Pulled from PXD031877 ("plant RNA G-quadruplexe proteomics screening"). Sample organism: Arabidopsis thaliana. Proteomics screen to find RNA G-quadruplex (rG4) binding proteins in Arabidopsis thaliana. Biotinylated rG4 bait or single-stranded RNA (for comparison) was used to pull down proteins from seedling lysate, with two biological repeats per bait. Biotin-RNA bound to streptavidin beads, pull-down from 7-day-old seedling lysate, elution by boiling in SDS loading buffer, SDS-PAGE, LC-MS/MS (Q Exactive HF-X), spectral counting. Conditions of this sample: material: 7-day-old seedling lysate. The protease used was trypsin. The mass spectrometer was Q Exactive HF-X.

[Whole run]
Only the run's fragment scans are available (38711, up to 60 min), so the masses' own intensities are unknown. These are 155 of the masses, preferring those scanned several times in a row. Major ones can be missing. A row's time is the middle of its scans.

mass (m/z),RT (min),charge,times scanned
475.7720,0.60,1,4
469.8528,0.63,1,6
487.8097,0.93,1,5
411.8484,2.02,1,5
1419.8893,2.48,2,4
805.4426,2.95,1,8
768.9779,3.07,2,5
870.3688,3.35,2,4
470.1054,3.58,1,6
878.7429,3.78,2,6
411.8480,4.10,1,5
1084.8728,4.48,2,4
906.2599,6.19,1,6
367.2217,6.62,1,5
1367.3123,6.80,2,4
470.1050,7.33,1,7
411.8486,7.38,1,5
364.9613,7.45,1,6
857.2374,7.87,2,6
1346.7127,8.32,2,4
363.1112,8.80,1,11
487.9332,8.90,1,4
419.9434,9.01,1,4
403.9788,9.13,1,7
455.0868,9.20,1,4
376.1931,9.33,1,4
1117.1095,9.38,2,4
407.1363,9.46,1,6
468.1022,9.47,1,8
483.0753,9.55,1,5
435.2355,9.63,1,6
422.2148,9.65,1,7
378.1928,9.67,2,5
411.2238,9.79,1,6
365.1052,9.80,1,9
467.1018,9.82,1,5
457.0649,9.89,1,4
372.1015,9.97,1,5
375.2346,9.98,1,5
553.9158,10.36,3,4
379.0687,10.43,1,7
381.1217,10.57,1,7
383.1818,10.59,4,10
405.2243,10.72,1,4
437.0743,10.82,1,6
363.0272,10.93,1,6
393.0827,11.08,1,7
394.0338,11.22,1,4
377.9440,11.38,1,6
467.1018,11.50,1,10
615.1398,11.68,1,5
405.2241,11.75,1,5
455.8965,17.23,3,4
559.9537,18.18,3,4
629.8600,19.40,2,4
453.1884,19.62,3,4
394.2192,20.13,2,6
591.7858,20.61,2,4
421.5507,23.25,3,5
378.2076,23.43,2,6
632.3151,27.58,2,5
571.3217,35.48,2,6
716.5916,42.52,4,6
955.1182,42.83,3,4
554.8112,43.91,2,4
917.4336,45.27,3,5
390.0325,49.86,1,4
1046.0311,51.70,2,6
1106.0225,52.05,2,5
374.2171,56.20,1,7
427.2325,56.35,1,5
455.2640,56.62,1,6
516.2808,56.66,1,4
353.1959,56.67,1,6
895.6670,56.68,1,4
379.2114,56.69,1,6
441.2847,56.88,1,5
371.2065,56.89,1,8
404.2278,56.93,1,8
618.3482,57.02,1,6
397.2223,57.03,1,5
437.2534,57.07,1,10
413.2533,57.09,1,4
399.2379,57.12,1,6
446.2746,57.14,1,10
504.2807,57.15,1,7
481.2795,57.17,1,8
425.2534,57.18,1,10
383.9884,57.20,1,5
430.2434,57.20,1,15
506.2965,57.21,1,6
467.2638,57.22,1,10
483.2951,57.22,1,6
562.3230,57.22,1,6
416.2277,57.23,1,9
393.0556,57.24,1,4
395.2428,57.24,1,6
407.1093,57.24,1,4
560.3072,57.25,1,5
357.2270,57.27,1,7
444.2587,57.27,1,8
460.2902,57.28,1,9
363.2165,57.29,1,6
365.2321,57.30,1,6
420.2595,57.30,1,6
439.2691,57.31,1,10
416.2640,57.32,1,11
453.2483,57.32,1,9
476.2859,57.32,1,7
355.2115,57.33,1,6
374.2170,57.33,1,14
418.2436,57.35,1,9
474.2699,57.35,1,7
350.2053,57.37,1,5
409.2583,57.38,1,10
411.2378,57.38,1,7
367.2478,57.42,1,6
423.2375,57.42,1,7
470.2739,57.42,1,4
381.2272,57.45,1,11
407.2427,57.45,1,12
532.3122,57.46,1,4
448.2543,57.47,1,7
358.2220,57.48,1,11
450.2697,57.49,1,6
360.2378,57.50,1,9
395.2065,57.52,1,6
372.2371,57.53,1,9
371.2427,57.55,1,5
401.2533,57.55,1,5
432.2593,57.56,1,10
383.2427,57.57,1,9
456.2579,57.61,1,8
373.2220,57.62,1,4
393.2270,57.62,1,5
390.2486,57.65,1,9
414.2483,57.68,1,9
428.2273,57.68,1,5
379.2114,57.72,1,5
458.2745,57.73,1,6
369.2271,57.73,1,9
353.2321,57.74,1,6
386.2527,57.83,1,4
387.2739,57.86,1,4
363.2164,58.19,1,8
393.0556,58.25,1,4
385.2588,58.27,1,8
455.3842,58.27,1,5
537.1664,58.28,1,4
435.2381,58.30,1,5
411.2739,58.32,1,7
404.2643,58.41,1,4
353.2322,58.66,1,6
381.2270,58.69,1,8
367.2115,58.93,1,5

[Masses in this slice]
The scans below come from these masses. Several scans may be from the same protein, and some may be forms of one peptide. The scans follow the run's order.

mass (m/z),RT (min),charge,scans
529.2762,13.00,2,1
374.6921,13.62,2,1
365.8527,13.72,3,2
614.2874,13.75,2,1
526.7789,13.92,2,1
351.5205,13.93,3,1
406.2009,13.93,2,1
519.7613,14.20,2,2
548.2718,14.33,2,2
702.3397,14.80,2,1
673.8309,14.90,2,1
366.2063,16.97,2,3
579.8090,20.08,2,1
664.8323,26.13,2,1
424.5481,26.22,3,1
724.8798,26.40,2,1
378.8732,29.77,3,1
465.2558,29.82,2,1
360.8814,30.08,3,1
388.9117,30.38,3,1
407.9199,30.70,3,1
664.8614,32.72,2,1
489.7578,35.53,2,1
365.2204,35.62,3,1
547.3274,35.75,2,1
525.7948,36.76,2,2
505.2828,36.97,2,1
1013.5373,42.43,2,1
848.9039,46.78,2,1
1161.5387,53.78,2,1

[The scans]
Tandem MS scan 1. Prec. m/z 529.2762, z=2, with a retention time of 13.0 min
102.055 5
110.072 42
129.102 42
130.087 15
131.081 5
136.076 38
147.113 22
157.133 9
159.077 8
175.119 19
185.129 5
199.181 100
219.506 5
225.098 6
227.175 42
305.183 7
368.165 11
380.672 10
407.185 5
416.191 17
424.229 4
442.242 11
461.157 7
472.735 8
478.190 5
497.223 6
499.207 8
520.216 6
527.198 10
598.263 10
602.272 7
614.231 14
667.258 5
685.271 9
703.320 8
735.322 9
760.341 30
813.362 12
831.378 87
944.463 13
Peptide: ILAGTC(+57.02)HSAK (secure, 99%)
What each peak is:
- 199.181: a2
- 831.378: y8
- 129.102: y1-H2O
- 227.175: b2
- 110.072: imm H
- 760.341: y7
- 147.113: y1
- 416.191: y8^2
- 130.087: y1-NH3
- 944.463: y9
- 813.362: y8-H2O
- 442.242: y4
- 380.672: y7^2
- 157.133: LA-CO internal
- 472.735: y9^2
- 703.320: y6
- 159.077: GT internal
- 305.183: y3
- 602.272: y5
- 225.098: HS internal
- 407.185: y8-H2O^2
- 185.129: LA internal
- 131.081: GT-CO internal
- 424.229: y4-H2O

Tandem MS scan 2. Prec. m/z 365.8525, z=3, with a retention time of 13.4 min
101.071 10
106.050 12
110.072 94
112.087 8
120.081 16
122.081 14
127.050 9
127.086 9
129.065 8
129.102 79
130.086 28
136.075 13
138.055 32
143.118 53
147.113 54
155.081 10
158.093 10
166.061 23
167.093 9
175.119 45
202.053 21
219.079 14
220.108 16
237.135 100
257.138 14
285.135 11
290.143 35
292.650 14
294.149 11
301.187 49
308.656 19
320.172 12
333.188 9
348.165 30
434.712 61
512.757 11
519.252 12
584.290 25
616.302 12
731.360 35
Peptide: AGVHFGH(+57.02)GTR (favoured, 75%) or other (outside chance, 25%)
What each peak is:
- 110.072: imm H
- 434.712: y7^2
- 175.119: y1
- 290.143: y7^3
- 731.360: y6
- 584.290: y5
- 120.081: imm F
- 292.650: y5^2
- 512.757: y9^2
- 101.071: a2
- 158.093: y1-NH3
- 333.188: y3
- 129.065: b2
- 112.087: imm R-NH3

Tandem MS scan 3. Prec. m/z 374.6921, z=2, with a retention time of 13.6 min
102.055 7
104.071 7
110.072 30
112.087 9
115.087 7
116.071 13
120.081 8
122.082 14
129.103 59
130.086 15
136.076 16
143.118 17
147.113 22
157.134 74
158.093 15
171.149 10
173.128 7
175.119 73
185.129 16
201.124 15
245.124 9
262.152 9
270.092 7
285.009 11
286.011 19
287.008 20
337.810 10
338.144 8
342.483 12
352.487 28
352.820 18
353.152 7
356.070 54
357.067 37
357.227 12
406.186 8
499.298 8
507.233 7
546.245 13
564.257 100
Peptide: ALGTC(+57.02)AR (probable, 90%)
What each peak is:
- 564.257: y5
- 157.134: a2
- 175.119: y1
- 185.129: b2
- 158.093: y1-NH3
- 546.245: y5-H2O
- 112.087: imm R-NH3
- 406.186: y3
- 507.233: y4

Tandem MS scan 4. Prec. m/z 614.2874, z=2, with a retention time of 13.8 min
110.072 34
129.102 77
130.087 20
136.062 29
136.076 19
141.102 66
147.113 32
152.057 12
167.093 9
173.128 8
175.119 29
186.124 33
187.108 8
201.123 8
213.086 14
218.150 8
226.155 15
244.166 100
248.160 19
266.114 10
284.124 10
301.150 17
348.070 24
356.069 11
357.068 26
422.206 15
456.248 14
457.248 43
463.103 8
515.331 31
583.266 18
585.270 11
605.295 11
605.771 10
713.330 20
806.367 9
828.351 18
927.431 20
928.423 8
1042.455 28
Peptide: (+57.02)-KDVDAAYM(+15.99)NK (favoured, 70%) or K(+57.02)DVDAAYM(+15.99)NK (outside chance, 15%)
Same sequence; the site is what is uncertain.
What each peak is (first sequence):
- 129.102: y1-H2O
- 186.124: b1
- 147.113: y1
- 1042.455: y9
- 927.431: y8
- 713.330: y6
- 130.087: y1-NH3
- 136.076: imm Y
- 828.351: y7
- 301.150: b2
- 605.771: parent-NH3^2
- 284.124: b2-NH3

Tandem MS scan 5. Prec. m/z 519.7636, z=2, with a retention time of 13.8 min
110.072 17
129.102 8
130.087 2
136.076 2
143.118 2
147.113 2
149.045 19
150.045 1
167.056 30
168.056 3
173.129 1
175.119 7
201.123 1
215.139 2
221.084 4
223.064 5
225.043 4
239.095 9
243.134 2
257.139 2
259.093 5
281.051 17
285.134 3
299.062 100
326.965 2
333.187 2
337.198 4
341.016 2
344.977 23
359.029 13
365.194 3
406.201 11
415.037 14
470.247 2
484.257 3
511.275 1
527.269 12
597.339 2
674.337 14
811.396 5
Peptide: AGVHFGHGTR (secure, 99%)
What each peak is:
- 110.072: imm H
- 674.337: y6
- 527.269: y5
- 406.201: y7^2
- 175.119: y1
- 811.396: y7
- 337.198: a4
- 365.194: b4
- 470.247: y4
- 333.187: y3

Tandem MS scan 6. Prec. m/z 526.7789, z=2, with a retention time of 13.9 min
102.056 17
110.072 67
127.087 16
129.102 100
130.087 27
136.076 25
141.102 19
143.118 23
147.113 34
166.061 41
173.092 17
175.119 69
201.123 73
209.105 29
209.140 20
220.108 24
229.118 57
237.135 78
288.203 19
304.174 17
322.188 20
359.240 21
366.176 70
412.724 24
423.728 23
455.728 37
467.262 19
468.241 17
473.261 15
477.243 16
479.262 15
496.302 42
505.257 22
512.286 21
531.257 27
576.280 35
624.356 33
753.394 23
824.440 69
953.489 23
Peptide: VEAEQHALR (secure, 99%)
What each peak is:
- 201.123: a2
- 824.440: y7
- 175.119: y1
- 110.072: imm H
- 229.118: b2
- 496.302: y4
- 624.356: y5
- 209.105: HA internal
- 412.724: y7^2
- 953.489: y8
- 753.394: y6
- 359.240: y3
- 322.188: HAL internal
- 288.203: y2
- 304.174: y5-NH3^2
- 102.056: imm E
- 468.241: y8-H2O^2
- 477.243: y8^2

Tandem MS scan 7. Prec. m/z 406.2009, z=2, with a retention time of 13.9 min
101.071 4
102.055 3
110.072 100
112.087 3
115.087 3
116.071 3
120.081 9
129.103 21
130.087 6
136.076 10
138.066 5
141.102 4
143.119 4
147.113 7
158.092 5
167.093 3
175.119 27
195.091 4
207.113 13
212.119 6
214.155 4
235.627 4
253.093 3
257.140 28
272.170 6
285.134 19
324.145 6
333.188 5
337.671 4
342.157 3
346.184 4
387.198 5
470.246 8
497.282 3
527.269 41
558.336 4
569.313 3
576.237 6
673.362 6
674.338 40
Compared with scan 5, the neutral mass is about 227.13 Da lighter. Shared peaks include that scan's y1, y3, y4, y5 and y6.
Peptide: HFGHGTR (secure, 98%)
What each peak is:
- 110.072: imm H
- 527.269: y5
- 674.338: y6
- 257.140: a2
- 175.119: y1
- 285.134: b2
- 120.081: imm F
- 470.246: y4
- 324.145: b3-H2O
- 158.092: y1-NH3
- 333.188: y3
- 235.627: y4^2
- 337.671: y6^2
- 112.087: imm R-NH3
- 342.157: b3

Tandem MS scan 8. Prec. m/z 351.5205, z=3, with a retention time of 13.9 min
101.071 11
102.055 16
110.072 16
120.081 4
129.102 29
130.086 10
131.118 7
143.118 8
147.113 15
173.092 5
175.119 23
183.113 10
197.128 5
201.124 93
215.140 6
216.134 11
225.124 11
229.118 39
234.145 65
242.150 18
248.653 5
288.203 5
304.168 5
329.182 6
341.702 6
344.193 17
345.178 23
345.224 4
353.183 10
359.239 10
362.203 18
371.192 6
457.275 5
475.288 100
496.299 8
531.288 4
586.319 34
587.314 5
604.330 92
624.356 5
Same neutral mass as scan 6, at another charge and at about the same time. The peaks in common include that scan's b2, y1, y2, y3, y4 and y5.
Peptide: VEAEQHALR (secure, 99%)
What each peak is:
- 201.124: a2
- 229.118: b2
- 175.119: y1
- 110.072: imm H
- 102.055: imm E
- 101.071: imm Q
- 359.239: y3
- 496.299: y4
- 624.356: y5
- 304.168: y5-NH3^2
- 248.653: y4^2
- 288.203: y2

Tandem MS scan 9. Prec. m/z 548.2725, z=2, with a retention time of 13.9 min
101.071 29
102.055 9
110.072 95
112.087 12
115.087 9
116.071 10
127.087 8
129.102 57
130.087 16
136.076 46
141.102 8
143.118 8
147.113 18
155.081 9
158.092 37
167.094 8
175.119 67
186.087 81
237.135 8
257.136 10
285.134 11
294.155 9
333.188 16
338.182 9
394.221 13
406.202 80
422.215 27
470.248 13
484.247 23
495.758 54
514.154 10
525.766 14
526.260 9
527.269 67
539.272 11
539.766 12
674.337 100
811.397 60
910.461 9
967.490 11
Relative to scan 5, this peptide measures about 57.02 Da heavier. The peaks in common include that scan's y1, y3, y4, y5, y6, y7 and y7^2. Shifted by that mass: that scan's b4 to 422.215.
Peptide: (+57.02)-AGVHFGHGTR (probable, 90%)
What each peak is:
- 674.337: y6
- 110.072: imm H
- 186.087: b2
- 406.202: y7^2
- 175.119: y1
- 527.269: y5
- 811.397: y7
- 158.092: a2
- 101.071: a1
- 422.215: b4
- 484.247: y9^2
- 333.188: y3
- 394.221: a4
- 470.248: y4
- 539.766: parent-NH3^2
- 112.087: imm R-NH3
- 967.490: y9
- 285.134: HF internal
- 539.272: parent-H2O^2
- 910.461: y8
- 294.155: GVH internal
- 237.135: VH internal

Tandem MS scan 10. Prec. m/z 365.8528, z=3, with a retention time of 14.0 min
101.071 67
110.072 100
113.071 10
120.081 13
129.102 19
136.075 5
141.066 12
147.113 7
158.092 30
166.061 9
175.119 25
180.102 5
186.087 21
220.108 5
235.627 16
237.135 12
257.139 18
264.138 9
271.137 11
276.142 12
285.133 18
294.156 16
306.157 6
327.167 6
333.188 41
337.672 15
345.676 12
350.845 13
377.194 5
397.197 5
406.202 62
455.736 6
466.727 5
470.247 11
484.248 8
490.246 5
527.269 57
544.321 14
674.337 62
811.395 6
Peptide: no peptide assigned

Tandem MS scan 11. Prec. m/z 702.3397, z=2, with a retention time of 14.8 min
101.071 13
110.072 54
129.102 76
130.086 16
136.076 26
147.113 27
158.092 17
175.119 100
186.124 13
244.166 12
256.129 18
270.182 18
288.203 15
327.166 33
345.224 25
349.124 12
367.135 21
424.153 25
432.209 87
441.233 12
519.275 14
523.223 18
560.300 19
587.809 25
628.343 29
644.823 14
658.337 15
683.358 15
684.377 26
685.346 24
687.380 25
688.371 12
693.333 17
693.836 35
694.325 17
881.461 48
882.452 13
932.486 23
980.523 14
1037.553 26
Peptide: DNHGVH(+57.02)AQEALR (probable, 90%)
What each peak is:
- 175.119: y1
- 110.072: imm H
- 881.461: y7
- 693.836: parent-NH3^2
- 1037.553: y9
- 587.809: y10^2
- 424.153: b4
- 687.380: y6
- 367.135: b3
- 523.223: b5
- 693.333: parent-H2O^2
- 158.092: y1-NH3
- 288.203: y2
- 980.523: y8
- 644.823: y11^2
- 519.275: y9^2
- 101.071: imm Q
- 349.124: b3-H2O
- 441.233: y7^2

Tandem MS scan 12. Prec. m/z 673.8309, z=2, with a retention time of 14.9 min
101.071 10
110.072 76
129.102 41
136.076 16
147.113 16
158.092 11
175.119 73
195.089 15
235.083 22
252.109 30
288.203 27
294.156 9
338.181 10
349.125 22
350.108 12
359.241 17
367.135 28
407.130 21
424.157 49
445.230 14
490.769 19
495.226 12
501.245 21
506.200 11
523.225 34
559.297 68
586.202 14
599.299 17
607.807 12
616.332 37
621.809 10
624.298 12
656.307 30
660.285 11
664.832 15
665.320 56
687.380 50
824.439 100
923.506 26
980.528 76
Relative to scan 11, the neutral mass is about 57.02 Da lighter. Recurring here: that scan's b3, b4, b5, y1, y2 and y6. Shifted by that mass, divided by the ion's charge: that scan's y7 to 824.439, y8 to 923.506, y9 to 980.528, y9^2 to 490.769, y10^2 to 559.297.
Peptide: DNHGVHAQEALR (secure, 99%)
What each peak is:
- 824.439: y7
- 980.528: y9
- 110.072: imm H
- 175.119: y1
- 559.297: y10^2
- 665.320: parent-NH3^2
- 687.380: y6
- 424.157: b4
- 523.225: b5
- 252.109: NH internal
- 367.135: b3
- 288.203: y2
- 923.506: y8
- 349.125: b3-H2O
- 407.130: b4-NH3
- 490.769: y9^2
- 359.241: y3
- 664.832: parent-H2O^2
- 195.089: HG internal
- 607.807: y11-NH3^2
- 350.108: b3-NH3
- 660.285: b6
- 506.200: b5-NH3
- 158.092: y1-NH3
- 101.071: imm Q
- 294.156: HGV internal

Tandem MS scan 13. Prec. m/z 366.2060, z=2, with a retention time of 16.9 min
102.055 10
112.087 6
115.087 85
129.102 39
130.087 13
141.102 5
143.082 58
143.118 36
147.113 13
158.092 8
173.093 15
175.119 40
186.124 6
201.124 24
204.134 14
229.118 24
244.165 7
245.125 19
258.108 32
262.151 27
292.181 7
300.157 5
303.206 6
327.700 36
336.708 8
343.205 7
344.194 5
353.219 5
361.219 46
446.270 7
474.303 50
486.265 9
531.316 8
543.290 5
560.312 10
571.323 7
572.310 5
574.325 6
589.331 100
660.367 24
Peptide: AADLVSR (secure, 99%)
What each peak is:
- 589.331: y5
- 115.087: a2
- 143.082: b2
- 474.303: y4
- 361.219: y3
- 175.119: y1
- 258.108: b3
- 262.151: y2
- 229.118: DL internal
- 660.367: y6
- 201.124: DL-CO internal
- 245.125: y2-NH3
- 158.092: y1-NH3
- 571.323: y5-H2O
- 343.205: y3-H2O
- 112.087: imm R-NH3
- 344.194: y3-NH3
- 300.157: ADL internal

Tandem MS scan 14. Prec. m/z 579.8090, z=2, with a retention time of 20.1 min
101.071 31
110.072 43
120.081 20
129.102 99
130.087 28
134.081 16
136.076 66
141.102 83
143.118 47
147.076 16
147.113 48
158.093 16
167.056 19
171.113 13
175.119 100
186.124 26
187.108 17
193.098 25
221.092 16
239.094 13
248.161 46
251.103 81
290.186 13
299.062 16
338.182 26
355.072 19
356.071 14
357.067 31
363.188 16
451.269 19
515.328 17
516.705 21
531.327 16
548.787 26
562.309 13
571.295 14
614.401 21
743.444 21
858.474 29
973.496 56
Peptide: K(+57.02)DDEVQIVR (uncertain, 55%) or (+57.02)-KDDEVQIVR (outside chance, 35%)
Same sequence; the site is what is uncertain.
What each peak is (first sequence):
- 175.119: y1
- 973.496: y8
- 101.071: imm Q
- 858.474: y7
- 743.444: y6
- 614.401: y5
- 515.328: y4
- 158.093: y1-NH3
- 571.295: parent-NH3^2

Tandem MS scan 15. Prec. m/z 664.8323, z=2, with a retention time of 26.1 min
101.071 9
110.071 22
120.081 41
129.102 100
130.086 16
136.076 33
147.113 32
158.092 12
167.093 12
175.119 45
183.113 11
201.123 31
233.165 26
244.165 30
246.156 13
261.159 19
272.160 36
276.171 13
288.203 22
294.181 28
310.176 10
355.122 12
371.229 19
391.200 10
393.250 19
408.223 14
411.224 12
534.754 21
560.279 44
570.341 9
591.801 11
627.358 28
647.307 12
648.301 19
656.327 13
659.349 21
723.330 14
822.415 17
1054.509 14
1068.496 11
Peptide: FLSC(+57.02)H(+57.02)GPLANR (probable, 90%)
What each peak is:
- 175.119: y1
- 120.081: imm F
- 627.358: y6
- 233.165: a2
- 110.071: imm H
- 534.754: y9^2
- 261.159: b2
- 656.327: parent-NH3^2
- 158.092: y1-NH3
- 411.224: y7^2
- 1068.496: y9
- 570.341: y5

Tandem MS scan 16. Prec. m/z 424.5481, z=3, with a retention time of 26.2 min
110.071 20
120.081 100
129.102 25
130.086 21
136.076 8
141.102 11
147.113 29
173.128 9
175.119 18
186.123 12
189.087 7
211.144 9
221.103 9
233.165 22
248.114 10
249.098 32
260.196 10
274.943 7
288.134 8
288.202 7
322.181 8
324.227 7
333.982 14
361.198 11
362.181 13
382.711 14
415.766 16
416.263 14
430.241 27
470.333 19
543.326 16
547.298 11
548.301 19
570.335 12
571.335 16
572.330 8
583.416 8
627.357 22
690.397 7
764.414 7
Relative to scan 15, the neutral mass is about 57.03 Da lighter. The peaks in common include that scan's y1, y5 and y6. Shifted by that mass, divided by the ion's charge: scan 15's y7^2 to 382.711.
Peptide: FLSC(+57.02)HGPLANR (probable, 90%)
What each peak is:
- 120.081: imm F
- 233.165: a2
- 627.357: y6
- 110.071: imm H
- 175.119: y1
- 382.711: y7^2
- 570.335: y5
- 764.414: y7

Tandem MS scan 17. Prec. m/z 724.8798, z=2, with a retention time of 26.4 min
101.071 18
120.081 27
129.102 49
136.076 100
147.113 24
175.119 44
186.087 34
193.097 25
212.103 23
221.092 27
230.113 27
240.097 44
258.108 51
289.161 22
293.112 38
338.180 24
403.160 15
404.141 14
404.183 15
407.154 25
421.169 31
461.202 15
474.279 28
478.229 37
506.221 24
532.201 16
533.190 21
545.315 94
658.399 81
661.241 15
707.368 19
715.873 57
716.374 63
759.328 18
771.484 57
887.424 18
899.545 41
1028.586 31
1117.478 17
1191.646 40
Peptide: QEYEQLIAK(+57.02)NR (probable, 90%)
What each peak is:
- 136.076: imm Y
- 545.315: y4
- 658.399: y5
- 716.374: parent-H2O^2+i
- 715.873: parent-H2O^2
- 771.484: y6
- 258.108: b2
- 240.097: b2-H2O
- 175.119: y1
- 899.545: y7
- 1191.646: y9
- 293.112: EY internal
- 421.169: b3
- 1028.586: y8
- 474.279: y3
- 230.113: a2
- 289.161: y2
- 533.190: b4-NH3
- 101.071: a1
- 532.201: b4-H2O
- 403.160: b3-H2O
- 661.241: b5-NH3
- 404.141: b3-NH3

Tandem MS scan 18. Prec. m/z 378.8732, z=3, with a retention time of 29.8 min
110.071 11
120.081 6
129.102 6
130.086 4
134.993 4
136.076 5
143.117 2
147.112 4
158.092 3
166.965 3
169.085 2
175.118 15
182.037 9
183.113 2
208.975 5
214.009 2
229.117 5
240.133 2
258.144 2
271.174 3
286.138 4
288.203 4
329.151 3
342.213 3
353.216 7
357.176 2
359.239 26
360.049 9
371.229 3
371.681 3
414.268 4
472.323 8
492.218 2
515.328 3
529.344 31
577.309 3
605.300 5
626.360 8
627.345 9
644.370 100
Peptide: (+57.02)-RDYLHFVK (uncertain, 60%) or RD(+57.02)YLHFVK (outside chance, 15%) or other (outside chance, 25%)
Same sequence; the site is what is uncertain.
What each peak is (first sequence):
- 110.071: imm H
- 626.360: y5-NH3
- 129.102: y1-H2O
- 120.081: imm F
- 605.300: b4
- 136.076: imm Y
- 147.112: y1
- 130.086: y1-NH3
- 329.151: b2
- 371.681: b5^2
- 577.309: a4
- 492.218: b3

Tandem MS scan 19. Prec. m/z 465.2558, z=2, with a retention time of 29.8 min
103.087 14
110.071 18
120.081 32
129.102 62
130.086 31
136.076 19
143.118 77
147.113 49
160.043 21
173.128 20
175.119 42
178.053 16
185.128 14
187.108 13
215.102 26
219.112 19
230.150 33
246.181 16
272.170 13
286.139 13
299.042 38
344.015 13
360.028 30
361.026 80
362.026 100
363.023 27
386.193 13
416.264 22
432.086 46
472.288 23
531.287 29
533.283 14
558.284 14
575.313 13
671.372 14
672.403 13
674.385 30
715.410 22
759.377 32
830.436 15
Peptide: VDAIDGALR (secure, 99%)
What each peak is:
- 175.119: y1
- 531.287: y5
- 215.102: b2
- 715.410: y7
- 416.264: y4
- 830.436: y8
- 187.108: a2
- 286.139: b3

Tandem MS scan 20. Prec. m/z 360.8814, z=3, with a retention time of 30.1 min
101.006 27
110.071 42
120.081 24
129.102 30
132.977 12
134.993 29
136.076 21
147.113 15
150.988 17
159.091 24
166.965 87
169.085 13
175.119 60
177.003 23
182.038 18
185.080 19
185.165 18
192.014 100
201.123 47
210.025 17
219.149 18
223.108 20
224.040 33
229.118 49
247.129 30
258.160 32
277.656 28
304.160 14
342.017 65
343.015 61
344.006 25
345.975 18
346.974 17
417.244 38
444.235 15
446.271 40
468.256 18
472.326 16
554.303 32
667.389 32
Peptide: KWVIHIER (secure, 99%)
What each peak is:
- 175.119: y1
- 110.071: imm H
- 417.244: y3
- 554.303: y4
- 667.389: y5
- 277.656: y4^2
- 159.091: imm W
- 468.256: y7-NH3^2
- 304.160: y2

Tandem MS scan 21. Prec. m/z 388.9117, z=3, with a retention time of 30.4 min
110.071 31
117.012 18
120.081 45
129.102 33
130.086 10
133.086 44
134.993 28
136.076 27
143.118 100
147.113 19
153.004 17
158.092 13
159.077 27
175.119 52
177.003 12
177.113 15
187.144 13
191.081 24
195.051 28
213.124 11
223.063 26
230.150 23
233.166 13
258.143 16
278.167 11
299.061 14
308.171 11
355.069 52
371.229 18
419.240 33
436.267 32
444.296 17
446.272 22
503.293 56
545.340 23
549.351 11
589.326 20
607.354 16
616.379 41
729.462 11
Peptide: KGIHIINLTR (probable, 90%)
What each peak is:
- 503.293: y4
- 175.119: y1
- 616.379: y5
- 419.240: b4-NH3
- 436.267: b4
- 110.071: imm H
- 158.092: y1-NH3
- 729.462: y6
- 549.351: b5
- 308.171: GIH internal

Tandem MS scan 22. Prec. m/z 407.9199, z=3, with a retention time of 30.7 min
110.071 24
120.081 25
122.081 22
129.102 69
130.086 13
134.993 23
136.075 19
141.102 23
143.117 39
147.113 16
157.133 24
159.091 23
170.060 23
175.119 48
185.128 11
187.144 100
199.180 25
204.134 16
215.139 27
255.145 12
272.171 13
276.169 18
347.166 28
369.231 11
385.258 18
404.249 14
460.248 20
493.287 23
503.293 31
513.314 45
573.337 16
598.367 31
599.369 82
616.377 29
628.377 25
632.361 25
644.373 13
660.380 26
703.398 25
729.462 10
Against scan 21, the neutral mass is about 57.02 Da heavier. Shared peaks include scan 21's y1, y4, y5 and y6. Moved by the same mass: scan 21's b4 to 493.287.
Peptide: KGIH(+57.02)IINLTR (favoured, 70%) or other (outside chance, 30%)
What each peak is:
- 175.119: y1
- 598.367: y5-H2O
- 503.293: y4
- 616.377: y5
- 110.071: imm H
- 141.102: b3-H2O^2
- 493.287: b4
- 276.169: y2
- 729.462: y6

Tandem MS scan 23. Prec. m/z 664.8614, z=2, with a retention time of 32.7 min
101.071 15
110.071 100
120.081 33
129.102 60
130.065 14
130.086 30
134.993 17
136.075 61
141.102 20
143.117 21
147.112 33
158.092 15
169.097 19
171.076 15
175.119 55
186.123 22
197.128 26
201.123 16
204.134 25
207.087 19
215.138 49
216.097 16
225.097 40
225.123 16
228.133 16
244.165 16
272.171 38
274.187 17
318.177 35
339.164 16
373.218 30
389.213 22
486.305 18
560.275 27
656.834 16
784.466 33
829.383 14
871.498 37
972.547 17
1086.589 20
Peptide: ELNTSGQLLTPR (secure, 99%)
What each peak is:
- 175.119: y1
- 215.138: a2
- 272.171: y2
- 871.498: y8
- 784.466: y7
- 373.218: y3
- 1086.589: y10
- 486.305: y4
- 972.547: y9
- 225.123: b2-H2O
- 339.164: b3-H2O
- 158.092: y1-NH3
- 101.071: imm Q

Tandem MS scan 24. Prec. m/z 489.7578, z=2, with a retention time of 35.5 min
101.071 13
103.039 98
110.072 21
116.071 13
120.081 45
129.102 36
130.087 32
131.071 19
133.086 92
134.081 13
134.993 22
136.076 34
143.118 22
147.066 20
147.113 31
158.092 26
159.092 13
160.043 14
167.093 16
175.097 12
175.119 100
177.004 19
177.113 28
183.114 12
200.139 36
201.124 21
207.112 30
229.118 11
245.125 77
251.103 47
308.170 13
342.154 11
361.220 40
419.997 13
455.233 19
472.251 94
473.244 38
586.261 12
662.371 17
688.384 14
Peptide: not identified

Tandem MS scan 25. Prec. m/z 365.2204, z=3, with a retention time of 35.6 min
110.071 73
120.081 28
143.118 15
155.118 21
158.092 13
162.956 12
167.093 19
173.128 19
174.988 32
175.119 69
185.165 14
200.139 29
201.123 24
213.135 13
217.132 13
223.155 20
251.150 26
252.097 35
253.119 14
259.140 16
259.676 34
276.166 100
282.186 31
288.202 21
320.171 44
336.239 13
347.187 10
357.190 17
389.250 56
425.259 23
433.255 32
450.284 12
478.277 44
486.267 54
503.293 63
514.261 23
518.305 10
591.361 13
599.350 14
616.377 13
Relative to scan 21, the neutral mass is about 71.07 Da lighter. Shared peaks include that scan's y1, y4 and y5. Shifted by that mass: that scan's b5 to 478.277 (b4 here).
Peptide: (+57.02)-GIHIINLTR (uncertain, 50%) or GIH(+57.02)IINLTR (outside chance, 20%) or other (outside chance, 30%)
Same sequence; the site is what is uncertain.
What each peak is (first sequence):
- 276.166: y2
- 110.071: imm H
- 175.119: y1
- 503.293: y4
- 389.250: y3
- 486.267: y4-NH3
- 478.277: b4
- 200.139: a2
- 251.150: IH internal
- 223.155: IH-CO internal
- 259.140: y2-NH3
- 599.350: y5-NH3
- 616.377: y5
- 591.361: b5
- 158.092: y1-NH3
- 450.284: a4

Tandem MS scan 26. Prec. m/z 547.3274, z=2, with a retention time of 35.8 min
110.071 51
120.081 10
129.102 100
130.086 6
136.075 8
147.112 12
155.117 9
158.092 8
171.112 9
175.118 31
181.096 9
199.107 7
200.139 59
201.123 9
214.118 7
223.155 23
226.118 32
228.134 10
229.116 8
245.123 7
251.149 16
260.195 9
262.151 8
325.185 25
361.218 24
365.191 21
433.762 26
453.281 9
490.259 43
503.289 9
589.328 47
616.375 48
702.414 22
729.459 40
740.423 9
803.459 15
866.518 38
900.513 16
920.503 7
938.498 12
Against scan 21, the neutral mass is about 71.07 Da lighter. Shared peaks include that scan's y1, y4, y5 and y6. Shifted by that mass: scan 21's b4 to 365.191 (b3 here).
Peptide: (+57.02)-GIHIINLTR (favoured, 65%) or other (outside chance, 35%)
What each peak is:
- 200.139: a2
- 110.071: imm H
- 616.375: y5
- 729.459: y6
- 866.518: y7
- 175.118: y1
- 433.762: y7^2
- 365.191: b3
- 228.134: b2
- 503.289: y4
- 158.092: y1-NH3

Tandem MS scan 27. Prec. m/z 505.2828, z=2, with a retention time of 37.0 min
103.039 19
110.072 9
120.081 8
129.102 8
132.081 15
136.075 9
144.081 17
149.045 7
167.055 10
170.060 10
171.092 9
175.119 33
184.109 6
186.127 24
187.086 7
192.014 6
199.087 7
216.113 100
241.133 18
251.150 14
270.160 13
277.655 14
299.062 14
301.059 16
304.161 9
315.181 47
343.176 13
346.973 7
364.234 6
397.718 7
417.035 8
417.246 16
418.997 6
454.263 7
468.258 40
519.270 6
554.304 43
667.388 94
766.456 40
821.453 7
Compared with scan 20, the neutral mass is about 71.07 Da lighter. Shared peaks include that scan's y1, y2, y3, y4, y4^2 and y5.
Peptide: (+57.02)-WVIHIER (probable, 90%)
What each peak is:
- 216.113: a1
- 667.388: y5
- 315.181: a2
- 554.304: y4
- 766.456: y6
- 175.119: y1
- 417.246: y3
- 277.655: y4^2
- 251.150: IH internal
- 343.176: b2
- 110.072: imm H
- 304.161: y2
- 364.234: IHI internal

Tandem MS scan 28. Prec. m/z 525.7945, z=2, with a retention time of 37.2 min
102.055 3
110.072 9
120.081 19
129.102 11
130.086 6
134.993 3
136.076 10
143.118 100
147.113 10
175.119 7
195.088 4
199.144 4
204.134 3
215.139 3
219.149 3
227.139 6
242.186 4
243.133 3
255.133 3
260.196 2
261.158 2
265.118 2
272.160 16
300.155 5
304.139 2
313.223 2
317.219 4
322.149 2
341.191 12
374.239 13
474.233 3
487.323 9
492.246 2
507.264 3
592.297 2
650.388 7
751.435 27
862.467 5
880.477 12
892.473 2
Peptide: (+57.02)-LETYLGGIK (probable, 85%) or other (outside chance, 15%)
What each peak is:
- 143.118: a1
- 751.435: y7
- 272.160: a2
- 374.239: y4
- 880.477: y8
- 129.102: y1-H2O
- 136.076: imm Y
- 147.113: y1
- 487.323: y5
- 650.388: y6
- 130.086: y1-NH3
- 862.467: y8-H2O
- 300.155: b2
- 242.186: y2-H2O
- 317.219: y3
- 102.055: imm E
- 265.118: TY internal
- 260.196: y2

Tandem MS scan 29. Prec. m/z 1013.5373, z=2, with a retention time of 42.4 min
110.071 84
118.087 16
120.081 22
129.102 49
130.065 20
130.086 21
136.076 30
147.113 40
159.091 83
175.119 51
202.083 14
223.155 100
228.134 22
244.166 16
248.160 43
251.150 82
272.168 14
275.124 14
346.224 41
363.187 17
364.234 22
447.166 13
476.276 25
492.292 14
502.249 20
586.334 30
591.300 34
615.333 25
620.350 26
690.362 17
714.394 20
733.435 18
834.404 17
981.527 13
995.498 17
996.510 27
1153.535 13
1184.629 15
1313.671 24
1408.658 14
Peptide: HILQQLQTM(+15.99)NIVDLDTK (secure, 99%)
What each peak is:
- 223.155: a2
- 110.071: imm H
- 251.150: b2
- 129.102: y1-H2O
- 248.160: y2
- 346.224: b3-H2O
- 147.113: y1
- 591.300: y5
- 620.350: b5
- 476.276: y4
- 228.134: NI internal
- 364.234: b3
- 130.086: y1-NH3
- 733.435: b6
- 363.187: y3
- 690.362: y6
- 492.292: b4

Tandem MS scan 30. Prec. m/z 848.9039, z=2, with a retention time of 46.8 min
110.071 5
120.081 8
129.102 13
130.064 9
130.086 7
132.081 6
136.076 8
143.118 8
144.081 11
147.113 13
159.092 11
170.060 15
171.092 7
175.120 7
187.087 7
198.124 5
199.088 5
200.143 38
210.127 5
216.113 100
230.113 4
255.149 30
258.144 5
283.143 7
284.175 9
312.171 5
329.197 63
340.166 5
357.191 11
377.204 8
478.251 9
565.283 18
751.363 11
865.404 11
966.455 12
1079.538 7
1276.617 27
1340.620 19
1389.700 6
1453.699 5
Peptide: (+57.02)-WLGGM(+15.99)LTNWSTTEK (uncertain, 55%) or other (uncertain, 45%)
What each peak is:
- 216.113: a1
- 329.197: a2
- 1276.617: y12-CH4SO
- 1340.620: y12
- 565.283: y5
- 129.102: y1-H2O
- 147.113: y1
- 966.455: y8
- 751.363: y6
- 357.191: b2
- 865.404: y7
- 159.092: imm W
- 478.251: y4
- 377.204: y3
- 1079.538: y9
- 130.086: y1-NH3
- 1389.700: y13-CH4SO
- 258.144: y2-H2O
- 1453.699: y13

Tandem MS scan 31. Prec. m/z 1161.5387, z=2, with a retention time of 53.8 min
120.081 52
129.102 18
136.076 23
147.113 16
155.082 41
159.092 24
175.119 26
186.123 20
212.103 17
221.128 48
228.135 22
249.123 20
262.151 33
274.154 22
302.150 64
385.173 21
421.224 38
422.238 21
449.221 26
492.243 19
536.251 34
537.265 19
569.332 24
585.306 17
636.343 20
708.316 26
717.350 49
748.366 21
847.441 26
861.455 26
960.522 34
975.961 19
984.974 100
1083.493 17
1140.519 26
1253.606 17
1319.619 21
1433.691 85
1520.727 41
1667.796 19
Peptide: LIDC(+57.02)PYPC(+57.02)DRSC(+57.02)HNLVFR (outside chance, 35%) or other (favoured, 65%)
What each peak is:
- 120.081: imm F
- 175.119: y1
- 136.076: imm Y

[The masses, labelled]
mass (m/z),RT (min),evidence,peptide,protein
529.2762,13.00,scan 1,ILAGTC(+57.02)HSAK,RPS11A (or a close relative)
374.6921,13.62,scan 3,ALGTC(+57.02)AR,RPL10A (or a close relative)
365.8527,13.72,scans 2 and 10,AGVHFGH(+57.02)GTR (uncertain),"rps2, if the peptide is right"
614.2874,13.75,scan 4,(+57.02)-KDVDAAYM(+15.99)NK (site uncertain),-
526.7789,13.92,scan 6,VEAEQHALR,At1g05910
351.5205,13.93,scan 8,VEAEQHALR,At1g05910
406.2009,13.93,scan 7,HFGHGTR,rps2
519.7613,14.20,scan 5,AGVHFGHGTR,rps2
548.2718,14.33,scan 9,(+57.02)-AGVHFGHGTR,rps2
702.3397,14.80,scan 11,DNHGVH(+57.02)AQEALR,RPL10C
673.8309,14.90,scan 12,DNHGVHAQEALR,RPL10C
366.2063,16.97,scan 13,AADLVSR,rps2
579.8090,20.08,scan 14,K(+57.02)DDEVQIVR (site uncertain),RPL26A
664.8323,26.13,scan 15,FLSC(+57.02)H(+57.02)GPLANR,RPL10A (or a close relative)
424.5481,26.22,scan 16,FLSC(+57.02)HGPLANR,RPL10A (or a close relative)
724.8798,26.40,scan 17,QEYEQLIAK(+57.02)NR,-
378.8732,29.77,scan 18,(+57.02)-RDYLHFVK (uncertain),"RPS11A (or a close relative), if the peptide is right"
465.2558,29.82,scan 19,VDAIDGALR,At1g05910
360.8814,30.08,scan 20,KWVIHIER,RPL26A (or a close relative)
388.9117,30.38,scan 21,KGIHIINLTR,rps2
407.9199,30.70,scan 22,KGIH(+57.02)IINLTR (uncertain),"rps2, if the peptide is right"
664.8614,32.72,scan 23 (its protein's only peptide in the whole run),ELNTSGQLLTPR,F25I16.5 protein (Q9FZ82) (rests on one peptide)
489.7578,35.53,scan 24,unknown,-
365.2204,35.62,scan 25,(+57.02)-GIHIINLTR (uncertain),"rps2, if the peptide is right"
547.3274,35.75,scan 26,(+57.02)-GIHIINLTR (uncertain),"rps2, if the peptide is right"
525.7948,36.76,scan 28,(+57.02)-LETYLGGIK,rps2
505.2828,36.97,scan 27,(+57.02)-WVIHIER,RPL26A (or a close relative)
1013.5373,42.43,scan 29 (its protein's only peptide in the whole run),HILQQLQTM(+15.99)NIVDLDTK,RPS19C (rests on one peptide)
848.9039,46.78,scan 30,(+57.02)-WLGGM(+15.99)LTNWSTTEK (uncertain),"rps2, if the peptide is right"
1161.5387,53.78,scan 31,LIDC(+57.02)PYPC(+57.02)DRSC(+57.02)HNLVFR (only a guess),-

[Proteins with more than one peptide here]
- Scans 3, 15 and 16: 2 peptides of Large ribosomal subunit protein uL16z (RPL10A, Q93VT9). These scans cover residues 122-128 and 199-209 of its 220 residues. Each could also come from a close relative.
- Scans 5, 7, 9, 13, 21 and 28: 5 peptides of Small ribosomal subunit protein uS2c (rps2, P56797). These scans cover residues 16-25, 40-49, 80-86 and 148-156 of its 236 residues. Scans 2, 22, 25, 26 and 30 may belong here too.
- Scans 6, 8 and 19: 2 peptides of ATPase family AAA domain-containing protein At1g05910 (At1g05910, F4IAE9). These scans cover residues 532-540 and 888-896 of its 1210 residues.
- Scans 14, 20 and 27: 3 peptides of Large ribosomal subunit protein uL24z (RPL26A, P51414). These scans cover residues 51-59 and 76-83 of its 146 residues. 2 of the peptides could also come from a close relative.